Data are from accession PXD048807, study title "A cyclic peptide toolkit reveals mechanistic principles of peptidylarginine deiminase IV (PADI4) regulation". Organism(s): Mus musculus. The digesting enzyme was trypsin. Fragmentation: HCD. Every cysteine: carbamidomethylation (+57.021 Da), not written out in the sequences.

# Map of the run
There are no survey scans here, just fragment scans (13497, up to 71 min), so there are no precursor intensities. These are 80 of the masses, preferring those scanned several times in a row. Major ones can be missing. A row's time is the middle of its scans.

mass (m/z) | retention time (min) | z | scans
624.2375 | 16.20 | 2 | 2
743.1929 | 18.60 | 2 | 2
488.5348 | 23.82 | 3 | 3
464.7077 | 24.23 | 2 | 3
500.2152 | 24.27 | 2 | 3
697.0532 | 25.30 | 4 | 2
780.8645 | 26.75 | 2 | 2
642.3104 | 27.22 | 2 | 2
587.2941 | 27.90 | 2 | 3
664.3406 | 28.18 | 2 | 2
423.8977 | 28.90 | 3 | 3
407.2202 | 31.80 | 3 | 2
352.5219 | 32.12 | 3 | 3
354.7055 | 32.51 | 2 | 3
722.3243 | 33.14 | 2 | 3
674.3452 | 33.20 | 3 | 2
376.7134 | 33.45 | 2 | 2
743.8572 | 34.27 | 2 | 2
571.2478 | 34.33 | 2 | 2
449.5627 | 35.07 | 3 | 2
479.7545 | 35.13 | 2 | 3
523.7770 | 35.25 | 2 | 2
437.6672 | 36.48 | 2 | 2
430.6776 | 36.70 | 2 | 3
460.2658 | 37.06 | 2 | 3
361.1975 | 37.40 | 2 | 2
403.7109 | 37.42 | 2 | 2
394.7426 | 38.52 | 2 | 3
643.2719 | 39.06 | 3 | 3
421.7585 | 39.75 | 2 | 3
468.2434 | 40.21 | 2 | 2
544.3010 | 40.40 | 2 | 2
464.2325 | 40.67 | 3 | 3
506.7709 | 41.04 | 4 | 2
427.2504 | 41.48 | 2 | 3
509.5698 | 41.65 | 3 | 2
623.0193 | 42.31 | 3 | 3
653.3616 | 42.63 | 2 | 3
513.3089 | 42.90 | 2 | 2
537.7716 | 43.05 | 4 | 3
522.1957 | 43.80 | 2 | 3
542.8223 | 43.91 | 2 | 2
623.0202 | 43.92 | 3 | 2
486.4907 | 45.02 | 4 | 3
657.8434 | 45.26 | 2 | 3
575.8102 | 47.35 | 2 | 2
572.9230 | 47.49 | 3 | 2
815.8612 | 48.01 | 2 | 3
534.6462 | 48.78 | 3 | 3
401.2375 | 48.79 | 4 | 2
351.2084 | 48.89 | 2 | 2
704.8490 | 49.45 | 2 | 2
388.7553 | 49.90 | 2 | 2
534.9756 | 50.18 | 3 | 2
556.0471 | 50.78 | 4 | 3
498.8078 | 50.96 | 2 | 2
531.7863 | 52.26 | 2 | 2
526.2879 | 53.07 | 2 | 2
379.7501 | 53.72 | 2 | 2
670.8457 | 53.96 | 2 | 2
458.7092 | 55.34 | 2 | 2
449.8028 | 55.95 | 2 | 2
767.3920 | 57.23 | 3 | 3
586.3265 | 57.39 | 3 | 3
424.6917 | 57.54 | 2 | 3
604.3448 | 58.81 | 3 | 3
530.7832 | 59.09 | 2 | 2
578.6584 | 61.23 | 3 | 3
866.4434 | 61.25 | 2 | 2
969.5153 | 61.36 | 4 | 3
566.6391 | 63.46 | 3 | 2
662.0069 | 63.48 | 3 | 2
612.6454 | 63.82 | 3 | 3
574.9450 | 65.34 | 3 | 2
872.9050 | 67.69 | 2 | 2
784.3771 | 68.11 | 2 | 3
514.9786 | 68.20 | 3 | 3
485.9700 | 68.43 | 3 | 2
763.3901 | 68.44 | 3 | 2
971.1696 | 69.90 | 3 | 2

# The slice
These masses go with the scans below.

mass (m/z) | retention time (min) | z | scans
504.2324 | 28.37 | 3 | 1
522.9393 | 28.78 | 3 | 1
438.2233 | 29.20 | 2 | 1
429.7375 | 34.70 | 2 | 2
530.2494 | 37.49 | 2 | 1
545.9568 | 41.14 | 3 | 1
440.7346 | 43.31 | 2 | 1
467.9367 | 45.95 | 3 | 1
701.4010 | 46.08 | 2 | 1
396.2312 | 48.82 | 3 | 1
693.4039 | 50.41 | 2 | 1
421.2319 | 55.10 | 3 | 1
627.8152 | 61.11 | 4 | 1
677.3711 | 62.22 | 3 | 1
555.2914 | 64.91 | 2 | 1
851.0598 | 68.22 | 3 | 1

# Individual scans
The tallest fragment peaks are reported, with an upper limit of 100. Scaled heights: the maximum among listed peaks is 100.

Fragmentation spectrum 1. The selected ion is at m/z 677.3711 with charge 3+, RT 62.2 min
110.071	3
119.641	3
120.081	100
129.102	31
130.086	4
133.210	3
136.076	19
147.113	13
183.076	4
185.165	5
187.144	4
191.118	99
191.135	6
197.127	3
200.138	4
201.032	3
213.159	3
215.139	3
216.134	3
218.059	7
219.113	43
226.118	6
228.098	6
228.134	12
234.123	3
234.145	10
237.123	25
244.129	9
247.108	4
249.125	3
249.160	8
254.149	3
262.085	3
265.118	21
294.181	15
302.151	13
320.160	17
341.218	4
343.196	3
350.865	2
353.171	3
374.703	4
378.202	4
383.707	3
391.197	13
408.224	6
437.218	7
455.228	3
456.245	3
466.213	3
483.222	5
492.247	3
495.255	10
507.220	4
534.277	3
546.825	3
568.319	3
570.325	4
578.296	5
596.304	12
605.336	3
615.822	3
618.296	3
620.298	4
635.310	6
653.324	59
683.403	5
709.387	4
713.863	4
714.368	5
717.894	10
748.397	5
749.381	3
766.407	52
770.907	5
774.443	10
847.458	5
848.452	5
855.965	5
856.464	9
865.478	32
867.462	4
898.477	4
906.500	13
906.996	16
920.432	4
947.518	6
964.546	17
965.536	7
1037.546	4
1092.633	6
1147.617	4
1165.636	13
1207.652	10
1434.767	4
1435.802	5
Match: AFTYINLDKVVLGTSNFK
Probability: 0.99
Peak assignments: [(120.081, "Imm-F"), (191.118, "a2"), (653.324, "y6"), (766.407, "y7"), (219.113, "b2"), (865.478, "y8"), (129.102, "y1-H2O"), (237.123, "internal-TY-CO"), (265.118, "internal-TY"), (136.076, "Imm-Y"), (320.160, "b3"), (964.546, "y9"), (906.996, "y16^2 isotope"), (294.181, "y2"), (906.500, "y16^2"), (302.151, "b3-H2O"), (147.113, "y1"), (1165.636, "b10"), (391.197, "y3-NH3"), (596.304, "b5"), (228.134, "internal-IN"), (495.255, "y4"), (1207.652, "y11"), (717.894, "b13^2"), (774.443, "y14^2"), (856.464, "y15^2 isotope"), (244.129, "internal-DK"), (408.224, "y3"), (635.310, "y6-H2O"), (947.518, "y9-NH3"), (1092.633, "y10"), (855.965, "y15^2"), (185.165, "internal-VL-CO"), (748.397, "y7-H2O"), (848.452, "y8-NH3"), (578.296, "b5-H2O"), (847.458, "y8-H2O"), (483.222, "b4"), (130.086, "y1-NH3"), (200.138, "internal-IN-CO"), (1147.617, "b10-H2O"), (378.202, "internal-TYI"), (247.108, "internal-TY-H2O"), (374.703, "y7-H2O^2"), (709.387, "b13-NH3^2"), (341.218, "internal-INL"), (456.245, "internal-INLD"), (455.228, "a4"), (492.247, "internal-TYIN"), (383.707, "y7^2"), (749.381, "y7-NH3"), (546.825, "y10^2"), (216.134, "internal-DK-CO"), (343.196, "internal-DKV"), (213.159, "internal-VL"), (249.125, "internal-FT")]

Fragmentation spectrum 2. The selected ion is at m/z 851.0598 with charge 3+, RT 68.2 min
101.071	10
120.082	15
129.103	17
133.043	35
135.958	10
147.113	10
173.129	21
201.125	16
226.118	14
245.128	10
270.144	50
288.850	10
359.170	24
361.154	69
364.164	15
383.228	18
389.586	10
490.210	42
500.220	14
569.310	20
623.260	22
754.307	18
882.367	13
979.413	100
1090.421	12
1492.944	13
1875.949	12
Match: SLCIPFNPLCELQPGAMCVCGK
Probability: 0.90
Peak assignments: [(979.413, "y9"), (361.154, "b3"), (490.210, "y9^2"), (133.043, "Imm-C(cam)"), (359.170, "internal-PFN"), (623.260, "y5"), (173.129, "a2"), (569.310, "internal-PFNPL"), (754.307, "y6"), (129.103, "y1-H2O"), (201.125, "b2"), (364.164, "y3"), (120.082, "Imm-F"), (500.220, "internal-PLCE"), (226.118, "internal-QP"), (882.367, "y8"), (147.113, "y1"), (245.128, "internal-PF"), (101.071, "Imm-Q")]

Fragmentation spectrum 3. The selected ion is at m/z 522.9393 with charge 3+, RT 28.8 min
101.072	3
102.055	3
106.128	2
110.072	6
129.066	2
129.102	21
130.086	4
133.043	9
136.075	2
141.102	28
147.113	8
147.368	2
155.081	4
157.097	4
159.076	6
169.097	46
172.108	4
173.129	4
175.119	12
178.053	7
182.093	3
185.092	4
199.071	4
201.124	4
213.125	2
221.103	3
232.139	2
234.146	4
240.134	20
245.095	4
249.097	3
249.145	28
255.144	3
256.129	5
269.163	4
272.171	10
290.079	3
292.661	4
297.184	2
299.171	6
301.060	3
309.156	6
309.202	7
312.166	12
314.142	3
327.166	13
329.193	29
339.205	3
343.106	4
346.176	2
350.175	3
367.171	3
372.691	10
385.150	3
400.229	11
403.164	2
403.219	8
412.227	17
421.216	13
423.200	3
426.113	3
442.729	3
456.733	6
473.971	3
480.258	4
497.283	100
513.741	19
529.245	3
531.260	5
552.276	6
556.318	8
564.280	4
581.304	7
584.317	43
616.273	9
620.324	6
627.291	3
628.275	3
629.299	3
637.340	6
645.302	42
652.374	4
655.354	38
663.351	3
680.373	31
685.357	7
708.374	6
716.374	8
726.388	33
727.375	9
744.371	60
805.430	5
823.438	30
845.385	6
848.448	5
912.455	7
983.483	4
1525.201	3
Match: KPM(+15.99)SANVPAASPAPGR
Probability: 0.99
Peak assignments: [(497.283, "y5"), (744.371, "b7"), (169.097, "internal-PA"), (584.317, "y6"), (645.302, "b6"), (655.354, "y7"), (726.388, "y8"), (680.373, "b7-CH4SO"), (823.438, "y9"), (329.193, "y3"), (249.145, "y5^2"), (141.102, "internal-PA-CO"), (240.134, "internal-PAA"), (412.227, "y9^2"), (327.166, "internal-PAAS"), (421.216, "b8^2"), (175.119, "y1"), (312.166, "y3-NH3"), (400.229, "y4"), (372.691, "b7^2"), (616.273, "internal-PM(+15.99)SANV"), (403.219, "y9-H2O^2"), (716.374, "a7"), (581.304, "b6-CH4SO"), (912.455, "b9"), (637.340, "y7-H2O"), (159.076, "internal-SA"), (456.733, "b9^2"), (708.374, "y8-H2O"), (805.430, "y9-H2O"), (256.129, "internal-ASP"), (531.260, "b5"), (983.483, "b10"), (185.092, "internal-SP"), (480.258, "y5-NH3"), (292.661, "y6^2"), (155.081, "internal-PG"), (157.097, "internal-SP-CO"), (245.095, "internal-PM(+15.99)"), (628.275, "b6-NH3"), (339.205, "internal-VPAA"), (627.291, "b6-H2O"), (232.139, "y2"), (403.164, "internal-PM(+15.99)SA")]

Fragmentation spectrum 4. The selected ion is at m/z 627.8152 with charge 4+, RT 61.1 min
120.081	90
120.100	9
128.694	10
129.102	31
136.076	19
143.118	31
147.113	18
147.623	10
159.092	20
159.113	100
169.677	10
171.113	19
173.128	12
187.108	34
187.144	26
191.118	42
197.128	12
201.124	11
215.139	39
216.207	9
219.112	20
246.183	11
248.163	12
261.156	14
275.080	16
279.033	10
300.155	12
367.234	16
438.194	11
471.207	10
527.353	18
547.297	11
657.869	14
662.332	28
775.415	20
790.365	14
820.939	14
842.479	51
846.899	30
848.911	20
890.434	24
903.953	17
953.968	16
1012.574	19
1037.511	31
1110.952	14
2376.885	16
Match: CNTLITLIERENM(+15.99)ELEEKEK
Probability: 0.90
Peak assignments: [(129.102, "y1-H2O"), (846.899, "y13^2"), (662.332, "y5"), (775.415, "y6"), (147.113, "y1"), (275.080, "b2"), (953.968, "y15^2"), (790.365, "y12^2"), (471.207, "b4-H2O")]
Another precursor seems to contribute: ELGIWEPLAVK (2+), giving b3 300.155, y5 527.353, y7 842.479, y9 1012.574

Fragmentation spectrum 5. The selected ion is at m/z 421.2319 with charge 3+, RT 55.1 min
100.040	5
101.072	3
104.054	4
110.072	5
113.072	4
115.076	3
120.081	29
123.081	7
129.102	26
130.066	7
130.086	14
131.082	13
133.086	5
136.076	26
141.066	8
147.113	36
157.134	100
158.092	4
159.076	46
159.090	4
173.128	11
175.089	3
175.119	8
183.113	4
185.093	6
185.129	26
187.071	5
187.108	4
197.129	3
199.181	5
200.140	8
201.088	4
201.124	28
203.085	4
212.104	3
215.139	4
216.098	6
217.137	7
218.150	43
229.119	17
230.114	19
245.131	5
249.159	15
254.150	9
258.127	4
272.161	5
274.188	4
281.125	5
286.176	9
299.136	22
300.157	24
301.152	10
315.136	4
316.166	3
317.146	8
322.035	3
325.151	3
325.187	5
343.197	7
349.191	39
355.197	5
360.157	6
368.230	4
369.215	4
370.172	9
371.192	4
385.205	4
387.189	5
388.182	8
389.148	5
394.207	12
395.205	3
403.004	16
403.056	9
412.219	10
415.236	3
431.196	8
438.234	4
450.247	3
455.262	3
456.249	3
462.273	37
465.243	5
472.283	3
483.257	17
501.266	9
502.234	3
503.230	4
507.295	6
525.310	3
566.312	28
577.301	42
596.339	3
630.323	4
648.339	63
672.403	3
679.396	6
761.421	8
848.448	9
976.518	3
Match: AITGASLADIMAK
Probability: 0.99
Peak assignments: [(157.134, "a2"), (648.339, "y6"), (159.076, "internal-TG"), (218.150, "y2"), (577.301, "y5"), (349.191, "y3"), (462.273, "y4"), (147.113, "y1"), (201.124, "y2-NH3"), (129.102, "y1-H2O"), (185.129, "b2"), (300.157, "internal-LAD"), (230.114, "internal-TGA"), (229.119, "internal-DI"), (483.257, "b6-H2O"), (130.086, "y1-NH3"), (131.082, "internal-TG-CO"), (286.176, "b3"), (848.448, "y8"), (501.266, "b6"), (254.150, "internal-ITG-H2O"), (431.196, "internal-ADIM"), (200.140, "y2-H2O"), (761.421, "y7"), (317.146, "internal-TGAS"), (141.066, "internal-TG-H2O"), (343.197, "b4"), (217.137, "internal-IM-CO"), (360.157, "internal-DIM"), (216.098, "internal-GAS"), (272.161, "internal-ITG"), (387.189, "internal-SLAD"), (187.071, "internal-AD"), (245.131, "internal-IM"), (325.187, "b4-H2O"), (104.054, "Imm-M"), (630.323, "y6-H2O"), (215.139, "internal-IT"), (203.085, "internal-MA"), (197.129, "internal-IT-H2O"), (316.166, "internal-IMA"), (976.518, "y10"), (175.089, "internal-MA-CO"), (212.104, "internal-TGA-H2O"), (596.339, "b7-H2O")]

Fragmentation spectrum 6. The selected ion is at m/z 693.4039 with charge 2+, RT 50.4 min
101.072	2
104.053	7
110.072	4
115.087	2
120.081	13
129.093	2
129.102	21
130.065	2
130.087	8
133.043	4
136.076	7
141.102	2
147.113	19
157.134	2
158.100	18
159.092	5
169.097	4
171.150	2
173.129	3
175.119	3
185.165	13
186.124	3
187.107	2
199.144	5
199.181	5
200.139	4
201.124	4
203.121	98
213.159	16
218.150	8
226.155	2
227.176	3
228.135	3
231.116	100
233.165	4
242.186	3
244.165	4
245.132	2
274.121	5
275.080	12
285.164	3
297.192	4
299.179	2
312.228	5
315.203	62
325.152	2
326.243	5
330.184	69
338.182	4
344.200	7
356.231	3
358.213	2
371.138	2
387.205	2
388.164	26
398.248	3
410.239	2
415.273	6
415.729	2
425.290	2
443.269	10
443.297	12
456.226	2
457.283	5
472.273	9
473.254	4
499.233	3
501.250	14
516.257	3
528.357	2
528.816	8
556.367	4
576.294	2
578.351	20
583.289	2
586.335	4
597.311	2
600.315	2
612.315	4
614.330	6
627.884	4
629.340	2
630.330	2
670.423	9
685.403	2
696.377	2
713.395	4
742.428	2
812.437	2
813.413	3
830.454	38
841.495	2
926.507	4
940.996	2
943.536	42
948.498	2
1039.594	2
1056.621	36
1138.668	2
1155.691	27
Match: MVVLLCNLKPAK
Probability: 0.99
Peak assignments: [(231.116, "b2"), (203.121, "a2"), (330.184, "b3"), (315.203, "y3"), (943.536, "y8"), (830.454, "y7"), (1056.621, "y9"), (1155.691, "y10"), (388.164, "internal-LCN"), (129.102, "y1-H2O"), (578.351, "y10^2"), (147.113, "y1"), (213.159, "internal-VL"), (501.250, "internal-LLCN"), (185.165, "internal-VL-CO"), (443.297, "y4"), (275.080, "internal-CN"), (443.269, "b4"), (472.273, "y8^2"), (670.423, "y6"), (130.087, "y1-NH3"), (528.816, "y9^2"), (218.150, "y2"), (104.053, "Imm-M"), (415.273, "a4"), (274.121, "internal-LC"), (326.243, "internal-VLL"), (199.144, "internal-VV"), (312.228, "internal-VVL"), (199.181, "internal-LL-CO"), (169.097, "internal-PA"), (297.192, "y3-H2O"), (133.043, "Imm-C(cam)"), (200.139, "y2-H2O"), (627.884, "y11^2"), (201.124, "y2-NH3"), (926.507, "y8-NH3"), (242.186, "internal-LK"), (228.135, "internal-NL"), (516.257, "internal-CNLK"), (227.176, "internal-LL"), (356.231, "internal-NLK"), (171.150, "internal-VV-CO"), (425.290, "y4-H2O"), (415.729, "y7^2"), (387.205, "internal-LLC"), (226.155, "internal-KP"), (141.102, "internal-PA-CO"), (1039.594, "y9-NH3"), (1138.668, "y10-NH3")]

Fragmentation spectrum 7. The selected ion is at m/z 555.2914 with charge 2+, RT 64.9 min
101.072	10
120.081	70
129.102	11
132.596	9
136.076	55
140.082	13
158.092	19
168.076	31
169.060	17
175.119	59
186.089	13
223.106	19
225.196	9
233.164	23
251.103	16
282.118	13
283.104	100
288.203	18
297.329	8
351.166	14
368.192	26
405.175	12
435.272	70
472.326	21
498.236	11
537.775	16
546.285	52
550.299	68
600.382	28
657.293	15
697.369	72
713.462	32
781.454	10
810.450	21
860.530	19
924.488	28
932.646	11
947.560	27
Match: QGNLFDFLR
Probability: 0.99
Peak assignments: [(283.104, "b3-NH3"), (697.369, "y5"), (435.272, "y3"), (120.081, "Imm-F"), (550.299, "y4"), (175.119, "y1"), (546.285, "precursor-H2O^2"), (168.076, "b2-H2O"), (924.488, "y7"), (810.450, "y6"), (158.092, "a2"), (288.203, "y2"), (169.060, "b2-NH3"), (657.293, "b6-H2O"), (186.089, "b2"), (282.118, "b3-H2O"), (101.072, "a1")]

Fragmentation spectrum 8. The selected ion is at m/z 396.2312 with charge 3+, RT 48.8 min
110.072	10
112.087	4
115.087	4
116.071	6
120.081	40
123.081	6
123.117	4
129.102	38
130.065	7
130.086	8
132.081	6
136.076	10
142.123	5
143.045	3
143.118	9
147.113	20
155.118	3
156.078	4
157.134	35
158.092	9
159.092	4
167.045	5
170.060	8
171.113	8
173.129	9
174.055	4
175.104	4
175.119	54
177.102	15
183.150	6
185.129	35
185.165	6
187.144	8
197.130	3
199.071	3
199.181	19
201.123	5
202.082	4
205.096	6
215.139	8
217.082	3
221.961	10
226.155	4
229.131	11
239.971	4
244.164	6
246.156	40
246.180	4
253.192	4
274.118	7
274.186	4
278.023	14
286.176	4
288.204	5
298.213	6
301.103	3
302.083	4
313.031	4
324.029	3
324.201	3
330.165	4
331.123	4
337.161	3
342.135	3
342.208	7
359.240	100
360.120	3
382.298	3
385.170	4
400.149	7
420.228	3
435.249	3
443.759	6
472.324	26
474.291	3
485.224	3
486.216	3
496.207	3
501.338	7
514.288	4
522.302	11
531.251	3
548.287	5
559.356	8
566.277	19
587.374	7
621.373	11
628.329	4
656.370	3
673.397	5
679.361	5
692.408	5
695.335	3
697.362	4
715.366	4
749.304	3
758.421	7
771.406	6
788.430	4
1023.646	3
Match: IALTDNSLIAR
Probability: 0.99
Peak assignments: [(359.240, "y3"), (175.119, "y1"), (246.156, "y2"), (157.134, "a2"), (185.129, "b2"), (472.324, "y4"), (229.131, "y2-NH3"), (158.092, "y1-NH3"), (173.129, "internal-SL-CO"), (215.139, "internal-LT"), (559.356, "y5"), (187.144, "internal-LT-CO"), (771.406, "y7-NH3"), (298.213, "b3"), (673.397, "y6"), (201.123, "internal-SL"), (715.366, "b7"), (331.123, "internal-TDN"), (514.288, "b5"), (286.176, "internal-ALT"), (788.430, "y7"), (202.082, "internal-NS"), (112.087, "Imm-R-NH3"), (330.165, "internal-LTD"), (628.329, "b6"), (656.370, "y6-NH3"), (197.130, "internal-LT-H2O"), (217.082, "internal-TD"), (199.071, "internal-TD-H2O")]

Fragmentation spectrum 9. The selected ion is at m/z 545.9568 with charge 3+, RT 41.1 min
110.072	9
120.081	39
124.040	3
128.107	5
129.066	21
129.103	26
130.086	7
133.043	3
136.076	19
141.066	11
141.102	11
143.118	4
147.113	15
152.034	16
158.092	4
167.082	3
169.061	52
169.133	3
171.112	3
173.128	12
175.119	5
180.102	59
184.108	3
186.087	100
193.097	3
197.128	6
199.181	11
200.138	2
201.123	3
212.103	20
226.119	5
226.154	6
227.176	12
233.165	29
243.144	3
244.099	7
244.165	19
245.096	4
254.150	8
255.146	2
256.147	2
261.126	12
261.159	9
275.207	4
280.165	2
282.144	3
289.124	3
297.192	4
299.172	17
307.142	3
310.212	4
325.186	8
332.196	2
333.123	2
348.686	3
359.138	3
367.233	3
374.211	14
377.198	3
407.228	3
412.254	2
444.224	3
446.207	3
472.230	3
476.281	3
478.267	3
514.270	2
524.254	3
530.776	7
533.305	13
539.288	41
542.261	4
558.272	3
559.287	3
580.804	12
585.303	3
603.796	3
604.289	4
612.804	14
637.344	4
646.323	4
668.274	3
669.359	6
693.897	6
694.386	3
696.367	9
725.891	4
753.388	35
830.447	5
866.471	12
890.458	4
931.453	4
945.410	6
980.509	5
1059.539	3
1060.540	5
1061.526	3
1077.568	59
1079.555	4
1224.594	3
Match: GQILM(+15.99)PNIGYGSNKK
Probability: 0.99
Peak assignments: [(186.087, "b2"), (1077.568, "y10"), (169.061, "b2-NH3"), (539.288, "y10^2"), (753.388, "y7"), (129.103, "y1-H2O"), (212.103, "internal-PN"), (136.076, "Imm-Y"), (299.172, "b3"), (147.113, "y1"), (612.804, "y11^2"), (374.211, "internal-ILM(+15.99)"), (533.305, "y5"), (227.176, "internal-IL"), (261.126, "internal-LM(+15.99)"), (580.804, "y11-CH4SO^2"), (866.471, "y8"), (199.181, "internal-IL-CO"), (696.367, "y6"), (325.186, "internal-PNI"), (130.086, "y1-NH3"), (530.776, "y10-NH3^2"), (1060.540, "y10-NH3"), (980.509, "y9"), (725.891, "y13^2"), (604.289, "y11-NH3^2"), (275.207, "y2"), (245.096, "internal-M(+15.99)P"), (158.092, "a2"), (542.261, "b5-NH3"), (143.118, "internal-IG-CO"), (476.281, "y4"), (377.198, "y7^2"), (184.108, "internal-PN-CO"), (282.144, "b3-NH3"), (348.686, "y6^2"), (1224.594, "y11"), (603.796, "y11-H2O^2"), (359.138, "internal-M(+15.99)PN"), (559.287, "b5"), (243.144, "internal-NK"), (171.112, "internal-IG"), (412.254, "b4")]

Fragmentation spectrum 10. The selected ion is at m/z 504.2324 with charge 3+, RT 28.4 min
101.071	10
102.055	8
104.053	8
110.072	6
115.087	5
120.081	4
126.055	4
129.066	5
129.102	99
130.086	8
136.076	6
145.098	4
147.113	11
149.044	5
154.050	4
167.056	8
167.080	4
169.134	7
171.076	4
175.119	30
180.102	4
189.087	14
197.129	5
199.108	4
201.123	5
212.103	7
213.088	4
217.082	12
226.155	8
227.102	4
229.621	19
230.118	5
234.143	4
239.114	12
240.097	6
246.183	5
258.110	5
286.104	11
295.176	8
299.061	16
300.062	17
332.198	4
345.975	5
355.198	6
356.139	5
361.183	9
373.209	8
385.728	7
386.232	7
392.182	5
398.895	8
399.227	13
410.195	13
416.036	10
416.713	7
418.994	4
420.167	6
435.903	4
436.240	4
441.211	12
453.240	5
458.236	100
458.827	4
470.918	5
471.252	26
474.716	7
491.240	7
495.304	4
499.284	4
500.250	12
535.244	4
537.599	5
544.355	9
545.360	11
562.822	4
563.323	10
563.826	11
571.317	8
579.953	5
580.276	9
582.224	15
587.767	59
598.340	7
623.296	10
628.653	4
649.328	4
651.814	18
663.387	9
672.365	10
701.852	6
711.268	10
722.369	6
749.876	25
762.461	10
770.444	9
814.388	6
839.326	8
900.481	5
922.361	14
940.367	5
Match: THNNDEQTLPGER
Probability: 0.99
Peak assignments: [(458.236, "y4"), (175.119, "y1"), (229.621, "y4^2"), (582.224, "b5"), (922.361, "b8-H2O"), (239.114, "b2"), (441.211, "y4-NH3"), (672.365, "y6"), (711.268, "b6"), (101.071, "Imm-Q"), (361.183, "y3"), (571.317, "y5"), (102.055, "Imm-E"), (839.326, "b7"), (110.072, "Imm-H"), (420.167, "b7^2"), (356.139, "b6^2"), (940.367, "b8")]

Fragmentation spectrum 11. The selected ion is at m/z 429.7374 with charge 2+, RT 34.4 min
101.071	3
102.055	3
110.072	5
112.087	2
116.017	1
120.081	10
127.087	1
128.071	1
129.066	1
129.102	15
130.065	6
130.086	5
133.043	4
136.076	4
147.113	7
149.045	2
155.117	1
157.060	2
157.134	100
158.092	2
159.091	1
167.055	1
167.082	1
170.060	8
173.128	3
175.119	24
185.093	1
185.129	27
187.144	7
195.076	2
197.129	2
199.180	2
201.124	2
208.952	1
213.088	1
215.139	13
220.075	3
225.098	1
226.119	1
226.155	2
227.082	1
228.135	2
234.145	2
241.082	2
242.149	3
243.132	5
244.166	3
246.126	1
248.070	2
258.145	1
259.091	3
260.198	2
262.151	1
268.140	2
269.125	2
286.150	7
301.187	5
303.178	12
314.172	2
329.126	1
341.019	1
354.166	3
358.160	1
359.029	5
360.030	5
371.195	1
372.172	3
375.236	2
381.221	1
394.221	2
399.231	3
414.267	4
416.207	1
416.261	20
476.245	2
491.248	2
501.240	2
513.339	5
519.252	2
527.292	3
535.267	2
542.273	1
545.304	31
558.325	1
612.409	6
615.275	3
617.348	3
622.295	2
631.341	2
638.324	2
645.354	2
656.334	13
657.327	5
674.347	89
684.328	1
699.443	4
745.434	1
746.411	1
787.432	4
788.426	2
Match: ALEELQR
Probability: 0.99
Peak assignments: [(157.134, "a2"), (674.347, "y5"), (545.304, "y4"), (185.129, "b2"), (175.119, "y1"), (416.261, "y3"), (215.139, "internal-LE-CO"), (656.334, "y5-H2O"), (303.178, "y2"), (286.150, "y2-NH3"), (657.327, "y5-NH3"), (243.132, "internal-LE"), (787.432, "y6"), (242.149, "internal-LQ"), (527.292, "y4-H2O"), (102.055, "Imm-E"), (259.091, "internal-EE"), (101.071, "Imm-Q"), (399.231, "y3-NH3"), (241.082, "internal-EE-H2O"), (314.172, "b3"), (158.092, "y1-NH3"), (394.221, "y6^2"), (112.087, "Imm-R-NH3"), (371.195, "internal-ELQ")]

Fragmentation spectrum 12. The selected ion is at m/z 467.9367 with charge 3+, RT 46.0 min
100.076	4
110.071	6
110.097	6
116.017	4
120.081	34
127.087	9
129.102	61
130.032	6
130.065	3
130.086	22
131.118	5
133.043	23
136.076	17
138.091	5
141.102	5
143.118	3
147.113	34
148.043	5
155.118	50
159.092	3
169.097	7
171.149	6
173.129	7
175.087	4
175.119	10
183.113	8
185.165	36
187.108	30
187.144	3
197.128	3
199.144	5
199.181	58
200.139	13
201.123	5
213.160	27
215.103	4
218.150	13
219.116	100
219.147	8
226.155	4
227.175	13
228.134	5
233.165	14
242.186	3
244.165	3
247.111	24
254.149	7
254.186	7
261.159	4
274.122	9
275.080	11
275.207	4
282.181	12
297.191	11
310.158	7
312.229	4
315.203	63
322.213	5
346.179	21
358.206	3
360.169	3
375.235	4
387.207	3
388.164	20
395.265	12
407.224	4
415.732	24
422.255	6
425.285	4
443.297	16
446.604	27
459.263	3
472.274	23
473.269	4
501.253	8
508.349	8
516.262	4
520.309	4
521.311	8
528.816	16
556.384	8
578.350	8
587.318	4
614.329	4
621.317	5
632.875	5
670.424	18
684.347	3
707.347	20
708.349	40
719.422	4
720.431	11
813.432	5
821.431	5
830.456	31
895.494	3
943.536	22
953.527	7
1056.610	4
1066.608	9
Relative to scan 6, the neutral mass is about 16.00 Da heavier. The peaks in common include that scan's y4, y6, y7, y7^2, y8, y8^2, y9^2 and y10^2. Moved by the same mass: that scan's b2 to 247.111, b3 to 346.179, b4 to 459.263.
Match: M(+15.99)VVLLCNLKPAK
Probability: 0.99
Peak assignments: [(219.116, "a2"), (315.203, "y3"), (129.102, "y1-H2O"), (147.113, "y1"), (830.456, "y7"), (446.604, "precursor-CH4SO^3"), (415.732, "y7^2"), (247.111, "b2"), (133.043, "Imm-C(cam)"), (472.274, "y8^2"), (130.086, "y1-NH3"), (943.536, "y8"), (346.179, "b3"), (388.164, "internal-LCN"), (670.424, "y6"), (528.816, "y9^2"), (443.297, "y4"), (218.150, "y2"), (200.139, "y2-H2O"), (395.265, "b4-CH4SO"), (282.181, "b3-CH4SO"), (297.191, "y3-H2O"), (508.349, "b5-CH4SO"), (556.384, "y5"), (501.253, "internal-LLCN"), (183.113, "b2-CH4SO"), (578.350, "y10^2"), (813.432, "y7-NH3"), (201.123, "y2-NH3"), (516.262, "internal-CNLK"), (425.285, "y4-H2O"), (312.229, "internal-VVL"), (459.263, "b4"), (387.207, "internal-LLC")]

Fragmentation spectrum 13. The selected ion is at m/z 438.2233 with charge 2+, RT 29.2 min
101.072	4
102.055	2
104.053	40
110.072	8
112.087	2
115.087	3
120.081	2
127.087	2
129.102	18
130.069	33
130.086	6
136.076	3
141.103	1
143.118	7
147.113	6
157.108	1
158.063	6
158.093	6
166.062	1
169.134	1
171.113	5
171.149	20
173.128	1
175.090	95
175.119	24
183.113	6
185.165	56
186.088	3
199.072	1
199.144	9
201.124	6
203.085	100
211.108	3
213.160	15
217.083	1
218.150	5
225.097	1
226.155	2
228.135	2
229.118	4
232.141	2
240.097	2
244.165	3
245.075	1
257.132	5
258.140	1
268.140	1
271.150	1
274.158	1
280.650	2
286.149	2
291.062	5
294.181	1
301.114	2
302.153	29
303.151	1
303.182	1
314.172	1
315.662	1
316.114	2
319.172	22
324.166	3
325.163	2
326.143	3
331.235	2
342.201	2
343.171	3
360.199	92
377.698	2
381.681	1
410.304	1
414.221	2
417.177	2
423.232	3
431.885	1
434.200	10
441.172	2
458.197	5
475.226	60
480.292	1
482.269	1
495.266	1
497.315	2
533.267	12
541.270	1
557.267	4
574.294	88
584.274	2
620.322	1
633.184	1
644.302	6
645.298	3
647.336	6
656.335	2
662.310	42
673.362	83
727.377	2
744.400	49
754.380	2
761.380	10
Match: MAVVDGQR
Probability: 0.99
Peak assignments: [(203.085, "b2"), (175.090, "a2"), (360.199, "y3"), (574.294, "y5"), (673.362, "y6"), (475.226, "y4"), (744.400, "y7"), (104.053, "Imm-M"), (302.153, "b3"), (175.119, "y1"), (171.149, "internal-VV-CO"), (199.144, "internal-VV"), (143.118, "internal-AV-CO"), (158.093, "y1-NH3"), (458.197, "y4-NH3"), (171.113, "internal-AV"), (101.072, "Imm-Q"), (557.267, "y5-NH3"), (343.171, "y3-NH3"), (186.088, "internal-GQ"), (286.149, "y2-NH3"), (656.335, "y6-NH3"), (112.087, "Imm-R-NH3"), (301.114, "internal-DGQ"), (727.377, "y7-NH3"), (314.172, "internal-VVD"), (274.158, "a3"), (157.108, "y1-H2O")]

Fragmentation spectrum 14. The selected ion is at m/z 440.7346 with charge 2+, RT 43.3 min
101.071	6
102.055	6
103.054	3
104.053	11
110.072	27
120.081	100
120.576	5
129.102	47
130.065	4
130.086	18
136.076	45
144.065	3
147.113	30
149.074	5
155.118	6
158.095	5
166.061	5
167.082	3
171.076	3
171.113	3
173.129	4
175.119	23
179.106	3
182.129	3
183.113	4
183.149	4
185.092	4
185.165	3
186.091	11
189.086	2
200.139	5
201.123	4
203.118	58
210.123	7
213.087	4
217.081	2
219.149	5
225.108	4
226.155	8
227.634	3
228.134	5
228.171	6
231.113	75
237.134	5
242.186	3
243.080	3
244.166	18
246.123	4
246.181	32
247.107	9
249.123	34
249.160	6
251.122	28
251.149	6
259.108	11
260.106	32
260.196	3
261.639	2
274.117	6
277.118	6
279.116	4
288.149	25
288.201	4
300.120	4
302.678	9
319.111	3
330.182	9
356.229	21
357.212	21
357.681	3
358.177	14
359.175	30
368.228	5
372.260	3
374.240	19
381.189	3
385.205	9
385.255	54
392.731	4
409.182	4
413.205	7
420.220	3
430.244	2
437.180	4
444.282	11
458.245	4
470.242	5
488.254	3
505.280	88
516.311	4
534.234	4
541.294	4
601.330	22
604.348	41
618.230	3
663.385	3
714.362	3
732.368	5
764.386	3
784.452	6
Match: EFVMQVK
Probability: 0.90
Peak assignments: [(120.081, "Imm-F"), (505.280, "y4"), (129.102, "y1-H2O"), (604.348, "y5"), (249.123, "a2"), (246.181, "y2"), (147.113, "y1"), (359.175, "internal-VMQ"), (356.229, "y3-H2O"), (357.212, "y3-NH3"), (374.240, "y3"), (130.086, "y1-NH3"), (358.177, "b3-H2O"), (104.053, "Imm-M"), (259.108, "b2-H2O"), (302.678, "y5^2"), (277.118, "b2"), (228.171, "y2-H2O"), (102.055, "a1"), (101.071, "Imm-Q"), (458.245, "internal-VMQV"), (488.254, "y4-NH3")]

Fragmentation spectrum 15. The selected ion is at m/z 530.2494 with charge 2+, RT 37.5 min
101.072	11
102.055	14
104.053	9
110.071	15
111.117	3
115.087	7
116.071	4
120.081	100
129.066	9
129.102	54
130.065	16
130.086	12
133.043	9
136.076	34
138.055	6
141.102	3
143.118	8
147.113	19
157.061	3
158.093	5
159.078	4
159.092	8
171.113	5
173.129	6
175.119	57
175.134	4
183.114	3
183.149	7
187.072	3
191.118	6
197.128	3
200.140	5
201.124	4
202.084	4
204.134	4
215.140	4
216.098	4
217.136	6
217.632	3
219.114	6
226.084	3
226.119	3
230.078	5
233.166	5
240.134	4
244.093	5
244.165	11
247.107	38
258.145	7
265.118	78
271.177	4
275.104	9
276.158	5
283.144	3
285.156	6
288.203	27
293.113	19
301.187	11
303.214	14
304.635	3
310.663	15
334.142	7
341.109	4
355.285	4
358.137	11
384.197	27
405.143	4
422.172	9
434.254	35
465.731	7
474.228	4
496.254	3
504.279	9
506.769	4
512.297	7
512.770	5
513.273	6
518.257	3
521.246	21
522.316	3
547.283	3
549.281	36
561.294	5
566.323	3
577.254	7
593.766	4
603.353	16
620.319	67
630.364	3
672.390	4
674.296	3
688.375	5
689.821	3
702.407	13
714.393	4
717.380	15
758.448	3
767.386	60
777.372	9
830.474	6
Match: EYFADMKR
Probability: 0.99
Peak assignments: [(120.081, "Imm-F"), (265.118, "a2"), (620.319, "y5"), (767.386, "y6"), (175.119, "y1"), (549.281, "y4"), (434.254, "y3"), (136.076, "Imm-Y"), (384.197, "y6^2"), (521.246, "precursor-H2O^2"), (293.113, "b2"), (310.663, "y5^2"), (303.214, "y2"), (102.055, "a1"), (275.104, "b2-H2O"), (104.053, "Imm-M"), (422.172, "b3-H2O"), (465.731, "y7^2"), (334.142, "internal-FAD"), (191.118, "internal-FA-CO"), (219.114, "internal-FA"), (158.093, "y1-NH3"), (159.078, "internal-AD-CO"), (187.072, "internal-AD")]

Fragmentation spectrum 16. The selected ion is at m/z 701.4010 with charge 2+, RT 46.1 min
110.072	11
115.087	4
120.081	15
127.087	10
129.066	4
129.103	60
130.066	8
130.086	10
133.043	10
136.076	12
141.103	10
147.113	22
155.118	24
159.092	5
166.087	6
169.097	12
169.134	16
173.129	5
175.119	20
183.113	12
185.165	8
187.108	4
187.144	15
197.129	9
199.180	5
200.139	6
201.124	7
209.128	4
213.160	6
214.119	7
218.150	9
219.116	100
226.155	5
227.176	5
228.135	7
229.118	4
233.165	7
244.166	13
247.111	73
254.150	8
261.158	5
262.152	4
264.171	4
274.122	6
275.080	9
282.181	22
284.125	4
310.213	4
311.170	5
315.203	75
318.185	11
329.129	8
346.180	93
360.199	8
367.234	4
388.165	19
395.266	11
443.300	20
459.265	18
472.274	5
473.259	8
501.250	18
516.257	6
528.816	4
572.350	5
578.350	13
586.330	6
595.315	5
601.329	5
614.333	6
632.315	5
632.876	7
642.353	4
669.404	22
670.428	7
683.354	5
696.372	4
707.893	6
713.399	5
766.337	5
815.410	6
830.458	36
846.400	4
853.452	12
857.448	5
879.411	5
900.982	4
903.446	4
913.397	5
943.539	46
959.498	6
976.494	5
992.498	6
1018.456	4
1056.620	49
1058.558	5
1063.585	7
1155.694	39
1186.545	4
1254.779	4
Same neutral mass as scan 12, at another charge and at about the same time. Recurring here: scan 12's y3, y4, y6, y7, y8, y8^2, y9^2 and y10^2.
Match: M(+15.99)VVLLCNLKPAK
Probability: 0.99
Peak assignments: [(219.116, "a2"), (346.180, "b3"), (315.203, "y3"), (247.111, "b2"), (129.103, "y1-H2O"), (1056.620, "y9"), (943.539, "y8"), (1155.694, "y10"), (830.458, "y7"), (282.181, "b3-CH4SO"), (147.113, "y1"), (669.404, "precursor-CH4SO^2"), (443.300, "y4"), (388.165, "internal-LCN"), (459.265, "b4"), (501.250, "internal-LLCN"), (578.350, "y10^2"), (169.097, "internal-PA"), (183.113, "b2-CH4SO"), (318.185, "a3"), (395.266, "b4-CH4SO"), (133.043, "Imm-C(cam)"), (130.086, "y1-NH3"), (141.103, "internal-PA-CO"), (218.150, "y2"), (275.080, "internal-CN"), (185.165, "internal-VL-CO"), (201.124, "y2-NH3"), (670.428, "y6"), (228.135, "internal-NL"), (213.160, "internal-VL"), (516.257, "internal-CNLK"), (200.139, "y2-H2O"), (959.498, "b8"), (274.122, "internal-LC"), (199.180, "internal-LL-CO"), (227.176, "internal-LL"), (572.350, "b5"), (226.155, "internal-KP"), (472.274, "y8^2"), (528.816, "y9^2")]

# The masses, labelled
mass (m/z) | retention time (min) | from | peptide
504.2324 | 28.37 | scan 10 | THNNDEQTLPGER
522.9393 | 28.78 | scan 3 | KPM(+15.99)SANVPAASPAPGR
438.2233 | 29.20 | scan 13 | MAVVDGQR
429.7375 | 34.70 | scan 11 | ALEELQR
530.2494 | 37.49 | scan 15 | EYFADMKR
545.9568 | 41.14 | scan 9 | GQILM(+15.99)PNIGYGSNKK
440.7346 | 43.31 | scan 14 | EFVMQVK
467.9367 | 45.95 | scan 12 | M(+15.99)VVLLCNLKPAK
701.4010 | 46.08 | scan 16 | M(+15.99)VVLLCNLKPAK
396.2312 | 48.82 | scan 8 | IALTDNSLIAR
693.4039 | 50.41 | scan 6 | MVVLLCNLKPAK
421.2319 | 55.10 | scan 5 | AITGASLADIMAK
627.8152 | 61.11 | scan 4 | CNTLITLIERENM(+15.99)ELEEKEK
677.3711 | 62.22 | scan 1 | AFTYINLDKVVLGTSNFK
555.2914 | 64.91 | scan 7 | QGNLFDFLR
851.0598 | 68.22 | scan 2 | SLCIPFNPLCELQPGAMCVCGK